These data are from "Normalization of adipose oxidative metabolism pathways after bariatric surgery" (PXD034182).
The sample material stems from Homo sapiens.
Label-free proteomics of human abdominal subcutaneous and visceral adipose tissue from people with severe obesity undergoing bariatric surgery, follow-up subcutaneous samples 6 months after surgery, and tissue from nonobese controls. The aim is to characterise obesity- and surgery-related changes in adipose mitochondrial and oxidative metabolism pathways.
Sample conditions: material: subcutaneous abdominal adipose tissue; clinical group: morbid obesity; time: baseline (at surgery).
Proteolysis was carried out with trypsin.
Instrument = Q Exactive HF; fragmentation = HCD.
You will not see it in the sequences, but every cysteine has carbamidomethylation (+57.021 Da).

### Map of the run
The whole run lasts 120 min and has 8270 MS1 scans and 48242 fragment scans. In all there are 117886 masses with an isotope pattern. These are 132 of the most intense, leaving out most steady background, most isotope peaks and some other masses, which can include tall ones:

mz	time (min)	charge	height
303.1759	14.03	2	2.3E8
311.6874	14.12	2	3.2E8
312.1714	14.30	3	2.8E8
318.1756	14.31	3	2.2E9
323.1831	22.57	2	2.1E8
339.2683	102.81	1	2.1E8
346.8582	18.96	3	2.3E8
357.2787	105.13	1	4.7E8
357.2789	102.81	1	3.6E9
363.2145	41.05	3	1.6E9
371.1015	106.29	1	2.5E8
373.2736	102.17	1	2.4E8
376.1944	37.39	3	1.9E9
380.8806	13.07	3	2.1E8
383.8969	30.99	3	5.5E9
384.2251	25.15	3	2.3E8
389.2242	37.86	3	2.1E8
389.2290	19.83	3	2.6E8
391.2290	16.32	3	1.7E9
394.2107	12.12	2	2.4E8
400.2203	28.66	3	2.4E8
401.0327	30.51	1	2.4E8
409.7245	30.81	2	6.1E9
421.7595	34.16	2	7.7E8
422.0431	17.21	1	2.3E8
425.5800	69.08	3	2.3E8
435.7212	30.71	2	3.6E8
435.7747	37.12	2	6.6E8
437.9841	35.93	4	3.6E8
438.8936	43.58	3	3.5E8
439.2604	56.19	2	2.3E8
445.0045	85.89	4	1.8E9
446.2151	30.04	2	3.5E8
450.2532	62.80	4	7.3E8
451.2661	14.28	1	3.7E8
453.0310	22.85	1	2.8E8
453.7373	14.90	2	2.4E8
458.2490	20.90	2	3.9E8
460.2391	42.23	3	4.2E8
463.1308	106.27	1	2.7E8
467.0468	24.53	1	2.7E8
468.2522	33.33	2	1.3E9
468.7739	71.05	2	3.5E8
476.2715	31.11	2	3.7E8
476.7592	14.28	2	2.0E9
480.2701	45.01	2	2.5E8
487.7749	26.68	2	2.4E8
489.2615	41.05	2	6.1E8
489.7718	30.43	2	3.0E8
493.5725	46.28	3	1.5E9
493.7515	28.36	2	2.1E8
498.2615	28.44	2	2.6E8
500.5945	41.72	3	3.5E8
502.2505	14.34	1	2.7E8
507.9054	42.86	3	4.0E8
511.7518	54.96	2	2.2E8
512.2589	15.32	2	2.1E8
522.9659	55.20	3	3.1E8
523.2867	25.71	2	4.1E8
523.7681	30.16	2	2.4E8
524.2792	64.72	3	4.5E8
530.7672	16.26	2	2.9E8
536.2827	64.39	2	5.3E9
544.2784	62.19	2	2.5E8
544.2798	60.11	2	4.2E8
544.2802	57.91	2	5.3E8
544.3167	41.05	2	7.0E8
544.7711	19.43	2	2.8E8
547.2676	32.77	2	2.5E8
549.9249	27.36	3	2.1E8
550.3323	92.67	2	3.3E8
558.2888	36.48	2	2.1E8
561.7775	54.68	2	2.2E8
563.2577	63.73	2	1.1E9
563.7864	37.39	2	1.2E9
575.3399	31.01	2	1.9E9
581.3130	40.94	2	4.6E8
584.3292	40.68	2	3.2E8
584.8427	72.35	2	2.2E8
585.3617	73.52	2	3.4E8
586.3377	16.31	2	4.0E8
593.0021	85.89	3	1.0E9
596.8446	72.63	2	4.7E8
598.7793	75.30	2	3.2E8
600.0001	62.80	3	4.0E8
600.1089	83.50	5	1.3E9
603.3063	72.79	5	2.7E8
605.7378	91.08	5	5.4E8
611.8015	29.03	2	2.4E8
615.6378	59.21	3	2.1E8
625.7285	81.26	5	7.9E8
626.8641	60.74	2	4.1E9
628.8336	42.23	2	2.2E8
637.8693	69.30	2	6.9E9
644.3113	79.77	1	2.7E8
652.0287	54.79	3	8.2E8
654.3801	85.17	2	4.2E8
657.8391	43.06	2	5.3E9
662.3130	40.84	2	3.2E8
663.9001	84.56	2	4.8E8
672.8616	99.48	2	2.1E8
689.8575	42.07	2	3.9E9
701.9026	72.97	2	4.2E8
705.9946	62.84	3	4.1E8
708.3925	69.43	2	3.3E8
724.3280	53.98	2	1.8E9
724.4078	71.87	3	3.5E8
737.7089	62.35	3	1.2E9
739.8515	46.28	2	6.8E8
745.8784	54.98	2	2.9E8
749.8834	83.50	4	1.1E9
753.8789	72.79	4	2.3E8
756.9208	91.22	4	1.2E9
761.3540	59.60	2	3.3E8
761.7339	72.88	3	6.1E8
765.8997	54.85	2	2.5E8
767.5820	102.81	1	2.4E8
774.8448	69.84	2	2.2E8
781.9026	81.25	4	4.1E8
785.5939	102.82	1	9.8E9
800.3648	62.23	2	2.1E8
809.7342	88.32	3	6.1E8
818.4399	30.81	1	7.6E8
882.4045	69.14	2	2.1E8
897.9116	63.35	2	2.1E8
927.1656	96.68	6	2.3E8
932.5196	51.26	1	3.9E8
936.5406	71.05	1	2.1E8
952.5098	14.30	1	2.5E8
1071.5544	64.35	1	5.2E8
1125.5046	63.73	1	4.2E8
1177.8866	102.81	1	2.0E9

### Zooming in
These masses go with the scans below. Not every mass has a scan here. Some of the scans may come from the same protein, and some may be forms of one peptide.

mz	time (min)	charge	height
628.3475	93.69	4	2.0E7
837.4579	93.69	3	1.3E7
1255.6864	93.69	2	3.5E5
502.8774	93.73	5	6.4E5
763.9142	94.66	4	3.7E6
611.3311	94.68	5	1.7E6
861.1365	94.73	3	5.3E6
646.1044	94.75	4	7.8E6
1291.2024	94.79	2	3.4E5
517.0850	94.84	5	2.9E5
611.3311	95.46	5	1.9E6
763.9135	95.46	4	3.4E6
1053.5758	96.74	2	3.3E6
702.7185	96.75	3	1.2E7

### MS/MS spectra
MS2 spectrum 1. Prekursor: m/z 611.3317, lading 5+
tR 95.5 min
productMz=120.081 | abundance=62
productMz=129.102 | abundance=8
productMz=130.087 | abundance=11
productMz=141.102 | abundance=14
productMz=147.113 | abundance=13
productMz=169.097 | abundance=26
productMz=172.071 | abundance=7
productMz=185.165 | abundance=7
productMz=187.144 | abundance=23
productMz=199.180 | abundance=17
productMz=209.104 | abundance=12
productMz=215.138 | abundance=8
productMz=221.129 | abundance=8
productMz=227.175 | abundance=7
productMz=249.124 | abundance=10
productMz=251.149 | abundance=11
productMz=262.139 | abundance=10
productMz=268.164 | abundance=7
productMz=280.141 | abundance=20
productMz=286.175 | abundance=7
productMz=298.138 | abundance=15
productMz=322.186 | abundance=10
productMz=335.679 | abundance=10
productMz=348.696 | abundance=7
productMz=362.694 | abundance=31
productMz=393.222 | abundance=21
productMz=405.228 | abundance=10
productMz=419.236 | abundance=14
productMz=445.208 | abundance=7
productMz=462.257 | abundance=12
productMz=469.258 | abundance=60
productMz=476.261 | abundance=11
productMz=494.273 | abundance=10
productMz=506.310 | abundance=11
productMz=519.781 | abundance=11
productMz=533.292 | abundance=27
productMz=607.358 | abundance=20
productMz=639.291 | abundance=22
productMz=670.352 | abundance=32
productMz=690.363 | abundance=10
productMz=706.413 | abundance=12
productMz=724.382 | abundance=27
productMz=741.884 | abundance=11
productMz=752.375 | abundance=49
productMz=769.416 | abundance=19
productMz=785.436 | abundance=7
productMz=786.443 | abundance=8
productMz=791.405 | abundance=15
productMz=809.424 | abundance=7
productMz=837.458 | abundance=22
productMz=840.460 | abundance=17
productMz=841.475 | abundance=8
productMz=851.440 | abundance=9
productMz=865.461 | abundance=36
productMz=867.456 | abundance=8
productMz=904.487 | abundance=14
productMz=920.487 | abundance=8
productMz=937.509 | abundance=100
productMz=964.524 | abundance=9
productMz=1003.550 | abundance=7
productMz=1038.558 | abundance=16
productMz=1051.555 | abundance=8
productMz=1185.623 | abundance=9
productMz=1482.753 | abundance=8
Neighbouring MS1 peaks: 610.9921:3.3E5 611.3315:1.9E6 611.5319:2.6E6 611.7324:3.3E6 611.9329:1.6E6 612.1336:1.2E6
Assignments: 147.113 [y1 +K]; 262.139 [y2 +D]; 462.257 [y4 +SL]; 533.292 [y5 +A]; 670.352 [y6 +H]; 335.679 [y6 2+]; 769.416 [y7 +V]; 840.460 [y8 +A]; 937.509 [y9 +P]; 469.258 [y9 2+]; 1038.558 [y10 +T]; 519.781 [y10 2+]; 1185.623 [y11 +F]; 1482.753 [y14 +PAE]; 741.884 [y14 2+]; 904.487 [y25 3+]; 639.291 [b5]; 752.375 [b6 +L]; 865.461 [b7 +L]; 964.524 [b8 +V]; 129.102 [y1-H2O]; 130.087 [y1-NH3]; 920.487 [y9-NH3]; 227.175 [a2]; 724.382 [a6]; 837.458 [a7]; 141.102 [internal-PA-CO]; 169.097 [internal-PA]; 187.144 [internal-TL-CO]; 209.104 [internal-AH]; 215.138 [internal-TL]; 221.129 [internal-FT-CO]; 249.124 [internal-FT]; 251.149 [internal-HL]; 268.164 [internal-PAV]; 280.141 [internal-AAH]; 286.175 [internal-TLA]; 298.138 [internal-PAE]; 322.186 [internal-AHL]; 393.222 [internal-LAAH]; 445.208 [internal-PAEF]; 476.261 [internal-PAVHA]; 120.081 [F immonium]
Candidate: [Formyl]-LLSHCLLVTLAAHLPAEFTPAVHASLDK - 0.50; LLS[Formyl]HCLLVTLAAHLPAEFTPAVHASLDK - 0.35
Localization is not certain.

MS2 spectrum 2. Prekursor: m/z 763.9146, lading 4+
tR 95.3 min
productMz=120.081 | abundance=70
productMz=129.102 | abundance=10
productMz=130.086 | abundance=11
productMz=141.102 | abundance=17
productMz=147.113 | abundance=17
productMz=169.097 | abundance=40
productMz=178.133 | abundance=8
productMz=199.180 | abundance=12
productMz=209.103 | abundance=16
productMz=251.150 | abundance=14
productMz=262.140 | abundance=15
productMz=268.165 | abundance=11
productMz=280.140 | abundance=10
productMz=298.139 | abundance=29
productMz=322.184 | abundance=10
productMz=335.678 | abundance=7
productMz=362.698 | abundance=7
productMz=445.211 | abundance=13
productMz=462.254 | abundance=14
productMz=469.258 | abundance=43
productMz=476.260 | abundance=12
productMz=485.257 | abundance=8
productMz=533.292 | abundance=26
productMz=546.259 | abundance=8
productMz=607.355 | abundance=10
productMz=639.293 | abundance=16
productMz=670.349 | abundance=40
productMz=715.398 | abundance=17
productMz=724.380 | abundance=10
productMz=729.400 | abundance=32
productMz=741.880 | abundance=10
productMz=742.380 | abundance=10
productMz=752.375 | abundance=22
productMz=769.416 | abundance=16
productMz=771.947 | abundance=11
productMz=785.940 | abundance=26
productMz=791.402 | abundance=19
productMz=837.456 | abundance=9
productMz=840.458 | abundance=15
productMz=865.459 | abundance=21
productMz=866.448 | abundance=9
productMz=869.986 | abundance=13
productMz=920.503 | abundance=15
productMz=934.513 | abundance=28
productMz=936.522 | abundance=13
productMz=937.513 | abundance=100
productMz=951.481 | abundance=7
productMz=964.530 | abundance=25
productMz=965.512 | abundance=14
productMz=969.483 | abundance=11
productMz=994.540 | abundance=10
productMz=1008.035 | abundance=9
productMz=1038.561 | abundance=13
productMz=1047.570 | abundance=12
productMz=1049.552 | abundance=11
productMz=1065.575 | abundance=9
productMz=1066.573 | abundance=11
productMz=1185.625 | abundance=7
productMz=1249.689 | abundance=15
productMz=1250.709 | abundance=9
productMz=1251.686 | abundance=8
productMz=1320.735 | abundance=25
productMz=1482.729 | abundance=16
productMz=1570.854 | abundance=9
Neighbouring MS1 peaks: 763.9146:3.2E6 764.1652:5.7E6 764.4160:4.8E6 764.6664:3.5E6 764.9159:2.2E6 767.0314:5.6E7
Assignments: 147.113 [y1 +K]; 262.140 [y2 +D]; 462.254 [y4 +SL]; 533.292 [y5 +A]; 670.349 [y6 +H]; 335.678 [y6 2+]; 769.416 [y7 +V]; 840.458 [y8 +A]; 937.513 [y9 +P]; 469.258 [y9 2+]; 1038.561 [y10 +T]; 1185.625 [y11 +F]; 741.880 [y14 2+ +PAE]; 994.540 [y19 2+]; 639.293 [b5]; 752.375 [b6 +L]; 865.459 [b7 +L]; 964.530 [b8 +V]; 1065.575 [b9 +T]; 1249.689 [b11 +LA]; 1320.735 [b12 +A]; 729.400 [b13 2+ +H]; 1570.854 [b14 +L]; 785.940 [b14 2+]; 869.986 [b16 2+ +PA]; 934.513 [b17 2+ +E]; 1008.035 [b18 2+ +F]; 129.102 [y1-H2O]; 130.086 [y1-NH3]; 1047.570 [b9-H2O]; 1049.552 [b19-H2O 2+]; 1251.686 [b23-H2O 2+]; 199.180 [a2]; 724.380 [a6]; 141.102 [internal-PA-CO]; 169.097 [internal-PA]; 209.103 [internal-AH]; 251.150 [internal-HL]; 268.165 [internal-PAV]; 280.140 [internal-AAH]; 298.139 [internal-PAE]; 445.211 [internal-PAEF]; 476.260 [internal-PAVHA]; 546.259 [internal-PAEFT]; 120.081 [F immonium]; 742.380 [y14 2+ isotope]; 1066.573 [b9 isotope]
Candidate: LLS[Formyl]HCLLVTLAAHLPAEFTPAVHASLDK - 0.60; [Formyl]-LLSHCLLVTLAAHLPAEFTPAVHASLDK - 0.30
Localization is not certain.

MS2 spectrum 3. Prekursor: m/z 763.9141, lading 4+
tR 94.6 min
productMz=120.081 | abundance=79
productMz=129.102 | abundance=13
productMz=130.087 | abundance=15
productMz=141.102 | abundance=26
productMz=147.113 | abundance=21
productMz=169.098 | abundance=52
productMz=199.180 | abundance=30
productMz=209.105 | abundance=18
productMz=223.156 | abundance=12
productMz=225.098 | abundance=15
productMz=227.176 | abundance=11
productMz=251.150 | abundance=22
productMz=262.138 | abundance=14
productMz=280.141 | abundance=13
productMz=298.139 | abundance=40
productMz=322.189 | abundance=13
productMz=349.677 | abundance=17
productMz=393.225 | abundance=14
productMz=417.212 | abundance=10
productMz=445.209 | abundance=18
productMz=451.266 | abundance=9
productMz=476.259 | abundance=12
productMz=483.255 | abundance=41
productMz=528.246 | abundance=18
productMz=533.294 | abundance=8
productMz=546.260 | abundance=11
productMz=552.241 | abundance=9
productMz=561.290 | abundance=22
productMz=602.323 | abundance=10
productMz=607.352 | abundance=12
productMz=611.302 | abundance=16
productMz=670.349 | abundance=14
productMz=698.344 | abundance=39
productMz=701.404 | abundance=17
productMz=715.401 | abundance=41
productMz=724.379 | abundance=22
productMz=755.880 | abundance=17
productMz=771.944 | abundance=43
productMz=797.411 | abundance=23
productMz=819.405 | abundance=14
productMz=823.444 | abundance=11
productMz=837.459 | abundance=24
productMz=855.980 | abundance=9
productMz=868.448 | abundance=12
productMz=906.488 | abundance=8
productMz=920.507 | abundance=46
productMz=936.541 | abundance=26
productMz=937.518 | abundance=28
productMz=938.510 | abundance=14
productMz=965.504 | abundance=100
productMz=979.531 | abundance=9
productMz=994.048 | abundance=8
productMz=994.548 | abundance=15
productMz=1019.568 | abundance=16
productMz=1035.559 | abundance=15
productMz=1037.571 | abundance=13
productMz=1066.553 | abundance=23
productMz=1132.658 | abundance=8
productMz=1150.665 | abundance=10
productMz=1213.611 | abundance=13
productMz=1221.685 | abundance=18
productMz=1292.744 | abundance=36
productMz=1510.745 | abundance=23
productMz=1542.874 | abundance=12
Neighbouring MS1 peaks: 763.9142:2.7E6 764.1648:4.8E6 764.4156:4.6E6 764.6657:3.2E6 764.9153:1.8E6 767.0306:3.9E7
Assignments: 147.113 [y1 +K]; 262.138 [y2 +D]; 561.290 [y5 +AS[Formyl]L]; 698.344 [y6 +H]; 349.677 [y6 2+]; 797.411 [y7 +V]; 868.448 [y8 +A]; 965.504 [y9 +P]; 483.255 [y9 2+]; 1066.553 [y10 +T]; 1213.611 [y11 +F]; 1510.745 [y14 +PAE]; 755.880 [y14 2+]; 227.176 [b2 +LL]; 451.266 [b4 +SH]; 611.302 [b5 +C]; 724.379 [b6 +L]; 837.459 [b7 +L]; 936.541 [b8 +V]; 1037.571 [b9 +T]; 1150.665 [b10 +L]; 1221.685 [b11 +A]; 1292.744 [b12 +A]; 715.401 [b13 2+ +H]; 1542.874 [b14 +L]; 771.944 [b14 2+]; 855.980 [b16 2+ +PA]; 920.507 [b17 2+ +E]; 994.048 [b18 2+ +F]; 129.102 [y1-H2O]; 130.087 [y1-NH3]; 1019.568 [b9-H2O]; 1132.658 [b10-H2O]; 1035.559 [b19-H2O 2+]; 199.180 [a2]; 141.102 [internal-PA-CO]; 169.098 [internal-PA]; 209.105 [internal-AH]; 223.156 [internal-HL-CO]; 225.098 [internal-SH]; 251.150 [internal-HL]; 280.141 [internal-AAH]; 298.139 [internal-PAE]; 322.189 [internal-AHL]; 393.225 [internal-LAAH]; 417.212 [internal-FTPA]; 445.209 [internal-PAEF]; 476.259 [internal-PAVHA]; 120.081 [F immonium]; 994.548 [b18 2+ isotope]
Candidate: LLSHCLLVTLAAHLPAEFTPAVHAS[Formyl]LDK - 0.85

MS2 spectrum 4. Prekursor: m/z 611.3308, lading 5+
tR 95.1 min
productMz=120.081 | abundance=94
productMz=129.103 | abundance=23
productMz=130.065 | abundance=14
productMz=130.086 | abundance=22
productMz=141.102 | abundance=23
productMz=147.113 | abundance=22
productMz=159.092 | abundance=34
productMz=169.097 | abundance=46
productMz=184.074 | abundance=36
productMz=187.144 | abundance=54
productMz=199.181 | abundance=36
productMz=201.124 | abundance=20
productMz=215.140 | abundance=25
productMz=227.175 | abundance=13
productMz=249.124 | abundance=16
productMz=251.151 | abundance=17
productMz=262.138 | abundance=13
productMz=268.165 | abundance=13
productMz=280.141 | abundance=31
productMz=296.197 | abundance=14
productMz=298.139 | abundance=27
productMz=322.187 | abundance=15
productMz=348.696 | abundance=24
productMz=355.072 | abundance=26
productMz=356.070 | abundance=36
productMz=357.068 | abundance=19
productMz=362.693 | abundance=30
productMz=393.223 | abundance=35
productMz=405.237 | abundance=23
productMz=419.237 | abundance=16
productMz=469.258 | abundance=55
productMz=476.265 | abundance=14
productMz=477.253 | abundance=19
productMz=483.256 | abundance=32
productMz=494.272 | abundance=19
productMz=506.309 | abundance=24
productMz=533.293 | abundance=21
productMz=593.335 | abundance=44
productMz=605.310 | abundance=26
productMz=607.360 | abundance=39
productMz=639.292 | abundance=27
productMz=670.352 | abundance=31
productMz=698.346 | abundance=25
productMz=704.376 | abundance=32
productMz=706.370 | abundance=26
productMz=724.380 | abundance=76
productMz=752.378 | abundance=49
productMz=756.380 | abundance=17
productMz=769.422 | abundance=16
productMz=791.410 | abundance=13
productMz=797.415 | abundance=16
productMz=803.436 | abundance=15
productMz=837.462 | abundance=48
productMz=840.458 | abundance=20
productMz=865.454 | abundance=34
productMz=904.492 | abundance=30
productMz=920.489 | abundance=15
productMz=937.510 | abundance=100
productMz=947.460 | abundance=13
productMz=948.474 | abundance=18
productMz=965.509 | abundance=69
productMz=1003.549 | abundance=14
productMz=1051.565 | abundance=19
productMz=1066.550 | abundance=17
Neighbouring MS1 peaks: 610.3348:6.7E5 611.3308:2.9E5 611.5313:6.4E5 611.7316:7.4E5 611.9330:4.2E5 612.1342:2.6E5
Assignments: nothing assigned
Candidate: no confident match

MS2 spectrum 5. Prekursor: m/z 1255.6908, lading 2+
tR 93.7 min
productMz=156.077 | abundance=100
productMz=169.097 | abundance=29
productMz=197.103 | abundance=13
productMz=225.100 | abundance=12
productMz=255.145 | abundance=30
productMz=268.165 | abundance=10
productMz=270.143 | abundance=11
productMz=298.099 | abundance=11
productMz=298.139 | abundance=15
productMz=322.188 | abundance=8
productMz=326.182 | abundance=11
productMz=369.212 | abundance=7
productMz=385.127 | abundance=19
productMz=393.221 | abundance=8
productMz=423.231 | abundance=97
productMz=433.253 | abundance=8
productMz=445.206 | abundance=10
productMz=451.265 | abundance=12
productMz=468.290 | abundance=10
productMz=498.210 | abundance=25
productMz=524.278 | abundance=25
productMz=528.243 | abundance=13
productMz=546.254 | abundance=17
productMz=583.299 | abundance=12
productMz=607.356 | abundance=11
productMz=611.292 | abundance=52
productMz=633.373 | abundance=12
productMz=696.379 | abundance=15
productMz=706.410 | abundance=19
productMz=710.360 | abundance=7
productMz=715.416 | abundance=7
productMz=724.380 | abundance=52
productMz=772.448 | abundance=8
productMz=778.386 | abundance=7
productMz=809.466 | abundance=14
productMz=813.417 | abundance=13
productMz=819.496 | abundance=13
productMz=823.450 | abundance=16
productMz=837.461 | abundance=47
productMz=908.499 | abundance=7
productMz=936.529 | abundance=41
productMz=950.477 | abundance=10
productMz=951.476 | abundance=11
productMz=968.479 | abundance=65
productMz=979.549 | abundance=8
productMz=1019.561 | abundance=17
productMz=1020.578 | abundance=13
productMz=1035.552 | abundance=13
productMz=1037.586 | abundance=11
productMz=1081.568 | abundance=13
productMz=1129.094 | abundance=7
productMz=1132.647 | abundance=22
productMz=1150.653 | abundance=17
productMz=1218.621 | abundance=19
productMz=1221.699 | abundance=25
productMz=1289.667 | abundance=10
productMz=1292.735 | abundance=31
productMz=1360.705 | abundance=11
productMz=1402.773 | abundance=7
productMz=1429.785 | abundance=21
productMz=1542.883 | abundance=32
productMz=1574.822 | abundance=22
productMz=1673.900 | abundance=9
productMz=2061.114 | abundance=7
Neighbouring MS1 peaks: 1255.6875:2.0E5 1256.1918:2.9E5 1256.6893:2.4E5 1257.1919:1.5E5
Relative to scan 3, the neutral mass is about 542.26 Da lighter. The peaks in common include that scan's b6, b7, b8, b9, b10, b11, b12 and b14. Moved by the same mass: that scan's y7 to 255.145 (y2 here), y8 to 326.182 (y3 here), y14 to 968.479 (y9 here).
Assignments: 156.077 [y1 +H]; 255.145 [y2 +V]; 326.182 [y3 +A]; 423.231 [y4 +P]; 524.278 [y5 +T]; 968.479 [y9]; 1081.568 [y10 +L]; 1218.621 [y11 +H]; 1289.667 [y12 +A]; 1360.705 [y13 +A]; 1574.822 [y15 +TL]; 1673.900 [y16 +V]; 451.265 [b4]; 611.292 [b5 +C]; 724.380 [b6 +L]; 837.461 [b7 +L]; 936.529 [b8 +V]; 1037.586 [b9 +T]; 1150.653 [b10 +L]; 1221.699 [b11 +A]; 1292.735 [b12 +A]; 1429.785 [b13 +H]; 1542.883 [b14 +L]; 950.477 [y9-H2O]; 433.253 [b4-H2O]; 1019.561 [b9-H2O]; 1132.647 [b10-H2O]; 1035.552 [b19-H2O 2+]; 583.299 [a5]; 696.379 [a6]; 809.466 [a7]; 169.097 [internal-PA]; 197.103 [internal-SH-CO]; 225.100 [internal-SH]; 268.165 [internal-PAV]; 270.143 [internal-TPA]; 298.139 [internal-PAE]; 322.188 [internal-AHL]; 369.212 [internal-TPAV]; 385.127 [internal-SHC]; 393.221 [internal-LAAH]; 445.206 [internal-PAEF]; 498.210 [internal-LSHC]; 546.254 [internal-PAEFT]; 951.476 [y9-H2O isotope]
Candidate: LLSHCLLVTLAAHLPAEFTPAVH - 0.90

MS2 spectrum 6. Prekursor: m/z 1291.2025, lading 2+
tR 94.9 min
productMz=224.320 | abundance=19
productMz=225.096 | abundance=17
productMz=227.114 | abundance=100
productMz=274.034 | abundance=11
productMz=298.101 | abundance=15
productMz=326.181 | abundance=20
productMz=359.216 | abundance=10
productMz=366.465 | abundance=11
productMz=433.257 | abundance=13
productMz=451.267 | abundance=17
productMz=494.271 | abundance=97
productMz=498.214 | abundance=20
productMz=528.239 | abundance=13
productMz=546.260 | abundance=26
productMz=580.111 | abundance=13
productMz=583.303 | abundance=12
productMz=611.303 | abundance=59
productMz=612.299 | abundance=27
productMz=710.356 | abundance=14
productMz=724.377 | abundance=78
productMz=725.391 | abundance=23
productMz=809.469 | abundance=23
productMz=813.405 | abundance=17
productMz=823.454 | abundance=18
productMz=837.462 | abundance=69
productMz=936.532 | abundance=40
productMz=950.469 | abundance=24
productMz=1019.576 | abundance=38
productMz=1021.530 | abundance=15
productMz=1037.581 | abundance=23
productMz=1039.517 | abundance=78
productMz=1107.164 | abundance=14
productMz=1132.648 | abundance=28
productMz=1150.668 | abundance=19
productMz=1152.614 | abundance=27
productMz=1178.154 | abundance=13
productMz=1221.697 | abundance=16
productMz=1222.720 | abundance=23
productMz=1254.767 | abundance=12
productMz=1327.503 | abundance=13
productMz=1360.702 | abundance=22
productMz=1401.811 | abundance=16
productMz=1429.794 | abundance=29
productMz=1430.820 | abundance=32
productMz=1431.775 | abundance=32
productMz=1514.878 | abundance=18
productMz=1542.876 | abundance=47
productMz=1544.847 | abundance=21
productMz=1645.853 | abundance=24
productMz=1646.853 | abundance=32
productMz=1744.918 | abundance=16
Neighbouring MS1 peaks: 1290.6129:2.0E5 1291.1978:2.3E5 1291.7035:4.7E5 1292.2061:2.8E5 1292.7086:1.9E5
Relative to scan 5, the neutral mass is about 71.02 Da heavier. The peaks in common include that scan's b6, b7, b8, b9, b10, b11, b13 and b14. Shifted by that mass: scan 5's y9 to 1039.517 (y10 here), y10 to 1152.614 (y11 here), y12 to 1360.702 (y13 here), y15 to 1645.853 (y16 here), y16 to 1744.918 (y17 here).
Assignments: 227.114 [y2 +HA]; 326.181 [y3 +V]; 494.271 [y5 +PA]; 1039.517 [y10]; 1152.614 [y11 +L]; 1360.702 [y13 +AH]; 1544.847 [y15 +LA]; 1645.853 [y16 +T]; 823.454 [y16 2+]; 1744.918 [y17 +V]; 451.267 [b4]; 611.303 [b5 +C]; 724.377 [b6 +L]; 837.462 [b7 +L]; 936.532 [b8 +V]; 1037.581 [b9 +T]; 1150.668 [b10 +L]; 1221.697 [b11 +A]; 1429.794 [b13 +AH]; 1542.876 [b14 +L]; 1178.154 [b22 2+]; 433.257 [b4-H2O]; 1019.576 [b9-H2O]; 1132.648 [b10-H2O]; 583.303 [a5]; 809.469 [a7]; 1514.878 [a14]; 225.096 [internal-SH]; 498.214 [internal-LSHC]; 1646.853 [y16 isotope]
Candidate: LLSHCLLVTLAAHLPAEFTPAVHA - 0.99

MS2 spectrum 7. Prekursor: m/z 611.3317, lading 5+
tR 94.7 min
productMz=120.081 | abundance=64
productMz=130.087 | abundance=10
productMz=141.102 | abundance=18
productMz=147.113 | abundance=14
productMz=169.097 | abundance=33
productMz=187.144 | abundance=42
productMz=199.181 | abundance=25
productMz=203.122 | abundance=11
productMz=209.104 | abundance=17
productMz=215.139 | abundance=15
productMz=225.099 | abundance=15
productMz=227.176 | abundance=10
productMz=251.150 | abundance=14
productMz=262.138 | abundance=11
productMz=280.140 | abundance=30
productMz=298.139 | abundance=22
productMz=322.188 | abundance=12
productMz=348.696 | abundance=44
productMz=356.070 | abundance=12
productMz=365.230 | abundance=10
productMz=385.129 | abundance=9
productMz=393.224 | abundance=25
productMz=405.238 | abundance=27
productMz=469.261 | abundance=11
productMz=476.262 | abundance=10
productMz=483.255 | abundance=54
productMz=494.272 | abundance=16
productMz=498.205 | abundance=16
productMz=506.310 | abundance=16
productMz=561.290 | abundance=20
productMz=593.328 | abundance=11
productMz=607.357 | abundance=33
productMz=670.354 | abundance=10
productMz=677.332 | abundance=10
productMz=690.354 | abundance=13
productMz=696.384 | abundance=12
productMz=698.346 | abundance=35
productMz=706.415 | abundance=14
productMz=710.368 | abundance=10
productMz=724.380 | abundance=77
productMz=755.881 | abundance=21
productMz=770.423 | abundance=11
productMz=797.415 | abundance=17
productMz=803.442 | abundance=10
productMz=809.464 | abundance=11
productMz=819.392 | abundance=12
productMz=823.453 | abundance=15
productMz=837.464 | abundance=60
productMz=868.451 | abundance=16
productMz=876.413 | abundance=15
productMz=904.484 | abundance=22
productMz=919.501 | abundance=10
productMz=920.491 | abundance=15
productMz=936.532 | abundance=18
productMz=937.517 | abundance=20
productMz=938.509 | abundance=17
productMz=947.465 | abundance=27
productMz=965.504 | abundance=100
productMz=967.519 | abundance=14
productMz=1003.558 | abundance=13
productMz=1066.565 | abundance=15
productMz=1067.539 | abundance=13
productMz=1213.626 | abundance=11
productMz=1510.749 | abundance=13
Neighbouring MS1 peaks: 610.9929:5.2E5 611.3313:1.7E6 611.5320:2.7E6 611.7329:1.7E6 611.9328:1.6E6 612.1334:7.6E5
Same neutral mass as scan 3, in a different charge state and at about the same time. Recurring here: that scan's y6, y7, y8, y9, y9 2+, y11, y14 and y14 2+.
Assignments: 147.113 [y1 +K]; 262.138 [y2 +D]; 561.290 [y5 +AS[Formyl]L]; 698.346 [y6 +H]; 797.415 [y7 +V]; 868.451 [y8 +A]; 965.504 [y9 +P]; 483.255 [y9 2+]; 1213.626 [y11 +FT]; 1510.749 [y14 +PAE]; 755.881 [y14 2+]; 227.176 [b2 +LL]; 724.380 [b6]; 837.464 [b7 +L]; 936.532 [b8 +V]; 130.087 [y1-NH3]; 199.181 [a2]; 696.384 [a6]; 809.464 [a7]; 141.102 [internal-PA-CO]; 169.097 [internal-PA]; 187.144 [internal-TL-CO]; 209.104 [internal-AH]; 215.139 [internal-TL]; 225.099 [internal-SH]; 251.150 [internal-HL]; 280.140 [internal-AAH]; 298.139 [internal-PAE]; 322.188 [internal-AHL]; 385.129 [internal-SHC]; 393.224 [internal-LAAH]; 476.262 [internal-PAVHA]; 120.081 [F immonium]
Candidate: LLSHCLLVTLAAHLPAEFTPAVHAS[Formyl]LDK - 0.85

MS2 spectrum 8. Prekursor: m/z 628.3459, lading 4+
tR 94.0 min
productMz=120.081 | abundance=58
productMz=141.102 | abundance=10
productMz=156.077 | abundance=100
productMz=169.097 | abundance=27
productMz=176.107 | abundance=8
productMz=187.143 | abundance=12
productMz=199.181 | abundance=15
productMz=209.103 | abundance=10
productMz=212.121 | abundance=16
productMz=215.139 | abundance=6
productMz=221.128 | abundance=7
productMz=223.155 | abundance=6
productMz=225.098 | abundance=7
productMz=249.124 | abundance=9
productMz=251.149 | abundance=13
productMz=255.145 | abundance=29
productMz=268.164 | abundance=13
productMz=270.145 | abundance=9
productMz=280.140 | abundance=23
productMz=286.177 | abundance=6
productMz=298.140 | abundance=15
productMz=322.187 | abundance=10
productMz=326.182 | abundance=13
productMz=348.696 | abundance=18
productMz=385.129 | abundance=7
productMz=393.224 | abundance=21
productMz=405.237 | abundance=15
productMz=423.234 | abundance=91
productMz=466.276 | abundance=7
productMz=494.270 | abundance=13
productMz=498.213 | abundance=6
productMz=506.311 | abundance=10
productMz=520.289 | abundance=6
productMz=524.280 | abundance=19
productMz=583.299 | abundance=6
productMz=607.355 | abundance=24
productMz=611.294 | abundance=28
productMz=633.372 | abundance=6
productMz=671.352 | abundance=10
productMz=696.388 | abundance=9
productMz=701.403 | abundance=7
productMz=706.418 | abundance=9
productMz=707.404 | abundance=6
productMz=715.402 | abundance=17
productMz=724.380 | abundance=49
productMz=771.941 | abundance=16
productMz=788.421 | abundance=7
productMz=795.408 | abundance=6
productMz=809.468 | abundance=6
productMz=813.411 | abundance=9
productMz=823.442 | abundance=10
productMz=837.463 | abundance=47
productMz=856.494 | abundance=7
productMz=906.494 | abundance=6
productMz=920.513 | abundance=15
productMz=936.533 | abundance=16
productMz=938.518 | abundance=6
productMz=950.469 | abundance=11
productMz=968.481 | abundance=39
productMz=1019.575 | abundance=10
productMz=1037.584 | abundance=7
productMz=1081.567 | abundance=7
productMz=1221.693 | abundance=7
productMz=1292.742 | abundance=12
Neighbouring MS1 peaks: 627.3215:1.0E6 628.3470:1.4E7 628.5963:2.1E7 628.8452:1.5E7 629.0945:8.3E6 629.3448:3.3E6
Same neutral mass as scan 5, in a different charge state and at about the same time. The peaks in common include scan 5's b12, y1, y2, y3, y4, y5, y9 and y10.
Assignments: 156.077 [y1 +H]; 255.145 [y2 +V]; 326.182 [y3 +A]; 423.234 [y4 +P]; 212.121 [y4 2+]; 524.280 [y5 +T]; 671.352 [y6 +F]; 968.481 [y9 +PAE]; 1081.567 [y10 +L]; 611.294 [b5]; 724.380 [b6 +L]; 837.463 [b7 +L]; 936.533 [b8 +V]; 1037.584 [b9 +T]; 1221.693 [b11 +LA]; 1292.742 [b12 +A]; 715.402 [b13 2+ +H]; 771.941 [b14 2+ +L]; 920.513 [b17 2+ +PAE]; 950.469 [y9-H2O]; 1019.575 [b9-H2O]; 199.181 [a2]; 583.299 [a5]; 696.388 [a6]; 809.468 [a7]; 141.102 [internal-PA-CO]; 169.097 [internal-PA]; 187.143 [internal-TL-CO]; 209.103 [internal-AH]; 215.139 [internal-TL]; 221.128 [internal-FT-CO]; 223.155 [internal-HL-CO]; 225.098 [internal-SH]; 249.124 [internal-FT]; 251.149 [internal-HL]; 268.164 [internal-PAV]; 270.145 [internal-TPA]; 280.140 [internal-AAH]; 286.177 [internal-TLA]; 298.140 [internal-PAE]; 322.187 [internal-AHL]; 385.129 [internal-SHC]; 393.224 [internal-LAAH]; 498.213 [internal-LSHC]; 120.081 [F immonium]
Candidate: LLSHCLLVTLAAHLPAEFTPAVH - 0.99

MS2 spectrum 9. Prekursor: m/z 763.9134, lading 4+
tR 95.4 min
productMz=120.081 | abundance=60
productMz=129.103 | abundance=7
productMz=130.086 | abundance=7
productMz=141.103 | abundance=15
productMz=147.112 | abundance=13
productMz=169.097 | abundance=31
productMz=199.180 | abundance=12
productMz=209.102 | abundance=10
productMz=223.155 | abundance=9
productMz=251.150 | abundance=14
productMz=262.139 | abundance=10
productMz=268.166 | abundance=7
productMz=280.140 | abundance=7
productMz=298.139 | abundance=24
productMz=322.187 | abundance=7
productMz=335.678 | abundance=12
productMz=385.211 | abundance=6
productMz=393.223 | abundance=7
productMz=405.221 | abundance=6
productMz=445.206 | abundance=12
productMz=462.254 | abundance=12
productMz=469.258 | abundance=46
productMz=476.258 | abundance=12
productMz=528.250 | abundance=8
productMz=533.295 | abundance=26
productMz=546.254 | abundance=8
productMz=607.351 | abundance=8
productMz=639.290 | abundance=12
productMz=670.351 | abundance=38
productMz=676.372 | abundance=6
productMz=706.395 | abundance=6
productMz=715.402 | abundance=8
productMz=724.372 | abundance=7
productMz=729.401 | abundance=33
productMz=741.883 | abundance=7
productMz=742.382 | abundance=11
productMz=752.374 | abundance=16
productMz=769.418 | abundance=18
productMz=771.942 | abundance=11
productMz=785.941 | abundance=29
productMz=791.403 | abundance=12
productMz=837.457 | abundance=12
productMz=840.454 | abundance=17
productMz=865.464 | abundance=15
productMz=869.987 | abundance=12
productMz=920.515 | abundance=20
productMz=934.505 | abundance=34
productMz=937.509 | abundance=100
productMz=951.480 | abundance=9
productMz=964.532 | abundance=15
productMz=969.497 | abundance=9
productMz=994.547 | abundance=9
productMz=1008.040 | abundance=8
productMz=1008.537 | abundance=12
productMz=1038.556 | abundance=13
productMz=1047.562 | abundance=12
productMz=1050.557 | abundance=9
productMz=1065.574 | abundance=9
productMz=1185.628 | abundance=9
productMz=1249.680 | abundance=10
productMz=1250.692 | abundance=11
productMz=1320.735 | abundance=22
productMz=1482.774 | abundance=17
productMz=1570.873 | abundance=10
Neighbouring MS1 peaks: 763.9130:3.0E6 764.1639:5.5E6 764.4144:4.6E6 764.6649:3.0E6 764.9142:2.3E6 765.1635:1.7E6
Assignments: 147.112 [y1 +K]; 262.139 [y2 +D]; 462.254 [y4 +SL]; 533.295 [y5 +A]; 670.351 [y6 +H]; 335.678 [y6 2+]; 769.418 [y7 +V]; 385.211 [y7 2+]; 840.454 [y8 +A]; 937.509 [y9 +P]; 469.258 [y9 2+]; 1038.556 [y10 +T]; 1185.628 [y11 +F]; 741.883 [y14 2+ +PAE]; 639.290 [b5]; 752.374 [b6 +L]; 865.464 [b7 +L]; 964.532 [b8 +V]; 1065.574 [b9 +T]; 1320.735 [b12 +LAA]; 729.401 [b13 2+ +H]; 1570.873 [b14 +L]; 785.941 [b14 2+]; 869.987 [b16 2+ +PA]; 934.505 [b17 2+ +E]; 1008.040 [b18 2+ +F]; 129.103 [y1-H2O]; 130.086 [y1-NH3]; 1047.562 [b9-H2O]; 199.180 [a2]; 837.457 [a7]; 141.103 [internal-PA-CO]; 169.097 [internal-PA]; 209.102 [internal-AH]; 223.155 [internal-HL-CO]; 251.150 [internal-HL]; 268.166 [internal-PAV]; 280.140 [internal-AAH]; 298.139 [internal-PAE]; 322.187 [internal-AHL]; 393.223 [internal-LAAH]; 405.221 [internal-PAVH]; 445.206 [internal-PAEF]; 476.258 [internal-PAVHA]; 546.254 [internal-PAEFT]; 120.081 [F immonium]; 742.382 [y14 2+ isotope]; 1008.537 [b18 2+ isotope]
Candidate: LLS[Formyl]HCLLVTLAAHLPAEFTPAVHASLDK - 0.45; [Formyl]-LLSHCLLVTLAAHLPAEFTPAVHASLDK - 0.40
Localization is not certain.

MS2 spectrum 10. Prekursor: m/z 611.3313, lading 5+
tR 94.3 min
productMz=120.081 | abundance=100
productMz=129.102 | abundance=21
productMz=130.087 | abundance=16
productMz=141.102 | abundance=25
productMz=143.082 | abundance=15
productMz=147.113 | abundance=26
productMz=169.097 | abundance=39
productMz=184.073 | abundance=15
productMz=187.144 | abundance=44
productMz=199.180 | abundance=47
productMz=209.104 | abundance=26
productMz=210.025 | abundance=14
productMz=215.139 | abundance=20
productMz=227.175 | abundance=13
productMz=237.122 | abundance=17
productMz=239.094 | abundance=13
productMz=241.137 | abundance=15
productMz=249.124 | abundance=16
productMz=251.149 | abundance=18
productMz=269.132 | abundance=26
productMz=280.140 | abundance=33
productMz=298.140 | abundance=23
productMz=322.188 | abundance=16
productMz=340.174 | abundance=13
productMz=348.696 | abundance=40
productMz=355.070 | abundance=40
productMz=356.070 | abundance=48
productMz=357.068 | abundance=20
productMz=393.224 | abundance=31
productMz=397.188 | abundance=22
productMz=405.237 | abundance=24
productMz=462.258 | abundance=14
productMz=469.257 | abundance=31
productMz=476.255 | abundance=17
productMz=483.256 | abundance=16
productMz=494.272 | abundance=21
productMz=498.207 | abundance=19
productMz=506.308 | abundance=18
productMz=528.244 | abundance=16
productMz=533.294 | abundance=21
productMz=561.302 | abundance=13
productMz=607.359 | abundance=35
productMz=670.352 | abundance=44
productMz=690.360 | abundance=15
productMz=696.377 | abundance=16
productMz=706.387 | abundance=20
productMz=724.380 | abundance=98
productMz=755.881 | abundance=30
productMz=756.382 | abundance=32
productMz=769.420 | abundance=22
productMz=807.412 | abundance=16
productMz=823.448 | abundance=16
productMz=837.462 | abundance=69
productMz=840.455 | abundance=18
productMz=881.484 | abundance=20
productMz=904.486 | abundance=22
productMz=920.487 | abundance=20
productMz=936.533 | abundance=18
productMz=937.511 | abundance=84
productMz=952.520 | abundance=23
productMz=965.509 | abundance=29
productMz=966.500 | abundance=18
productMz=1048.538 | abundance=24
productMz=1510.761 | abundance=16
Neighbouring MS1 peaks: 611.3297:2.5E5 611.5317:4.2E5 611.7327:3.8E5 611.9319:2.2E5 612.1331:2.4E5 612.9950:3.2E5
Assignments: 147.113 [y1 +K]; 462.258 [y4 +SLD]; 533.294 [y5 +A]; 670.352 [y6 +H]; 769.420 [y7 +V]; 840.455 [y8 +A]; 937.511 [y9 +P]; 469.257 [y9 2+]; 1510.761 [y14]; 755.881 [y14 2+]; 227.175 [b2 +LL]; 724.380 [b6]; 837.462 [b7 +L]; 936.533 [b8 +V]; 129.102 [y1-H2O]; 130.087 [y1-NH3]; 920.487 [y9-NH3]; 1048.538 [y10-H2O]; 199.180 [a2]; 141.102 [internal-PA-CO]; 143.082 [internal-AA]; 169.097 [internal-PA]; 187.144 [internal-TL-CO]; 209.104 [internal-AH]; 215.139 [internal-TL]; 251.149 [internal-HL]; 280.140 [internal-AAH]; 298.140 [internal-PAE]; 322.188 [internal-AHL]; 393.224 [internal-LAAH]; 120.081 [F immonium]; 756.382 [y14 2+ isotope]
Candidate: LLSHCLLVTLAAHLPAEFT[Formyl]PAVHASLDK - 0.35

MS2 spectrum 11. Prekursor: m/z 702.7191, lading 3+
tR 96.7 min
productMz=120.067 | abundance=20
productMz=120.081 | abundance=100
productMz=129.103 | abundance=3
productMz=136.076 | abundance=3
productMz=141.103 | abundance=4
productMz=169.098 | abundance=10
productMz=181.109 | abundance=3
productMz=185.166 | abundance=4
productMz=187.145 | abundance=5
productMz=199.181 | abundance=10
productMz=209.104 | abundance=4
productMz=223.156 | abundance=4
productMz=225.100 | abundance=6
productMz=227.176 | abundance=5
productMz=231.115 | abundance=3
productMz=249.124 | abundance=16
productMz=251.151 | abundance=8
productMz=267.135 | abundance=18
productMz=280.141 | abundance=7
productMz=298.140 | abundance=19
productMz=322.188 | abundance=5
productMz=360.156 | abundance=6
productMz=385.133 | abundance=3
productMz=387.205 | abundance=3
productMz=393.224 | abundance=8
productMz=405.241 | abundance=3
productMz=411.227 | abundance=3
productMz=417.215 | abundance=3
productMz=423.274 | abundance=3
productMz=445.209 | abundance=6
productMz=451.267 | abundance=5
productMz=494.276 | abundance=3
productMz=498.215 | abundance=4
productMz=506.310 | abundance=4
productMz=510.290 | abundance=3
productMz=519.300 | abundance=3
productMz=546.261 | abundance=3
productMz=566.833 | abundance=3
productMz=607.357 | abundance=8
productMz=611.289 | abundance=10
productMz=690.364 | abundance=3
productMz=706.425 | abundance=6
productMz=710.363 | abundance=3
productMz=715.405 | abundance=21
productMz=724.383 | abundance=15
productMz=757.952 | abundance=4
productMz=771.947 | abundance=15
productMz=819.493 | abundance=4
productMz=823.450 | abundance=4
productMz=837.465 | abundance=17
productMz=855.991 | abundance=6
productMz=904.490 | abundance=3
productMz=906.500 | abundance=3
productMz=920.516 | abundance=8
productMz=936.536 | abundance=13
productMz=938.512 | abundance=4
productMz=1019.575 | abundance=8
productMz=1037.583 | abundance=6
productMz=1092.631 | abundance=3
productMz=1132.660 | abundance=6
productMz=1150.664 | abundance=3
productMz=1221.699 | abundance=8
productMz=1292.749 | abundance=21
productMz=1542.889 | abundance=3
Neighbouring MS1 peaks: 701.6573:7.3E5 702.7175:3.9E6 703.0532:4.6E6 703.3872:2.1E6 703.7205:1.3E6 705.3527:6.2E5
Relative to scan 8, the neutral mass is about 404.22 Da lighter. Recurring here: scan 8's b7, b8, b9, b11, b12, b13 2+, b14 2+ and b17 2+. Shifted by that mass: that scan's y5 to 120.067 (y1 here), y6 to 267.135 (y2 here).
Assignments: 120.067 [y1 +T]; 267.135 [y2 +F]; 227.176 [b2 +LL]; 451.267 [b4 +SH]; 724.383 [b6 +CL]; 837.465 [b7 +L]; 936.536 [b8 +V]; 1037.583 [b9 +T]; 519.300 [b9 2+]; 1150.664 [b10 +L]; 1221.699 [b11 +A]; 1292.749 [b12 +A]; 715.405 [b13 2+ +H]; 1542.889 [b14 +L]; 771.947 [b14 2+]; 855.991 [b16 2+ +PA]; 920.516 [b17 2+ +E]; 249.124 [y2-H2O]; 546.261 [y5-H2O]; 1019.575 [b9-H2O]; 510.290 [b9-H2O 2+]; 1132.660 [b10-H2O]; 566.833 [b10-H2O 2+]; 199.181 [a2]; 423.274 [a4]; 141.103 [internal-PA-CO]; 169.098 [internal-PA]; 181.109 [internal-AH-CO]; 209.104 [internal-AH]; 223.156 [internal-HL-CO]; 225.100 [internal-SH]; 251.151 [internal-HL]; 280.141 [internal-AAH]; 298.140 [internal-PAE]; 322.188 [internal-AHL]; 387.205 [internal-CLL]; 393.224 [internal-LAAH]; 411.227 [internal-LPAE]; 445.209 [internal-PAEF]; 498.215 [internal-LSHC]; 120.081 [F immonium]
Candidate: LLSHCLLVTLAAHLPAEFT - 0.99

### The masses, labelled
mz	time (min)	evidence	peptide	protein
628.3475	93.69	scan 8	LLSHCLLVTLAAHLPAEFTPAVH	HBA1 (or a close relative)
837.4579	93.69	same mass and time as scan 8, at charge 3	LLSHCLLVTLAAHLPAEFTPAVH	HBA1 (or a close relative)
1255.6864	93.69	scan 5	LLSHCLLVTLAAHLPAEFTPAVH	HBA1 (or a close relative)
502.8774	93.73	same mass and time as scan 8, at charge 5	LLSHCLLVTLAAHLPAEFTPAVH	HBA1 (or a close relative)
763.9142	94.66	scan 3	LLSHCLLVTLAAHLPAEFTPAVHAS[Formyl]LDK	HBA1 (or a close relative)
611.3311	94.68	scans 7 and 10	LLSHCLLVTLAAHLPAEFTPAVHAS[Formyl]LDK	HBA1 (or a close relative)
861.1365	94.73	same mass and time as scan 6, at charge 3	LLSHCLLVTLAAHLPAEFTPAVHA	HBA1 (or a close relative)
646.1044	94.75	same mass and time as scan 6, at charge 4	LLSHCLLVTLAAHLPAEFTPAVHA	HBA1 (or a close relative)
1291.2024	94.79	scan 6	LLSHCLLVTLAAHLPAEFTPAVHA	HBA1 (or a close relative)
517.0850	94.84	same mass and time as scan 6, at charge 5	LLSHCLLVTLAAHLPAEFTPAVHA	HBA1 (or a close relative)
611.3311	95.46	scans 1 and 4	[Formyl]-LLSHCLLVTLAAHLPAEFTPAVHASLDK (site uncertain)	HBA1 (or a close relative)
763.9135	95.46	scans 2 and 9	LLS[Formyl]HCLLVTLAAHLPAEFTPAVHASLDK (site uncertain)	HBA1 (or a close relative)
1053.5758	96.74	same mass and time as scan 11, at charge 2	LLSHCLLVTLAAHLPAEFT	HBA1 (or a close relative)
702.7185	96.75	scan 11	LLSHCLLVTLAAHLPAEFT	HBA1 (or a close relative)

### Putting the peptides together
- Scans 1, 2, 3, 5, 6, 7, 8, 9 and 11: 4 peptides of Hemoglobin subunit alpha (HBA1, P69905). These scans cover residues 101-128 of its 142 residues. Scan 10 may belong here too.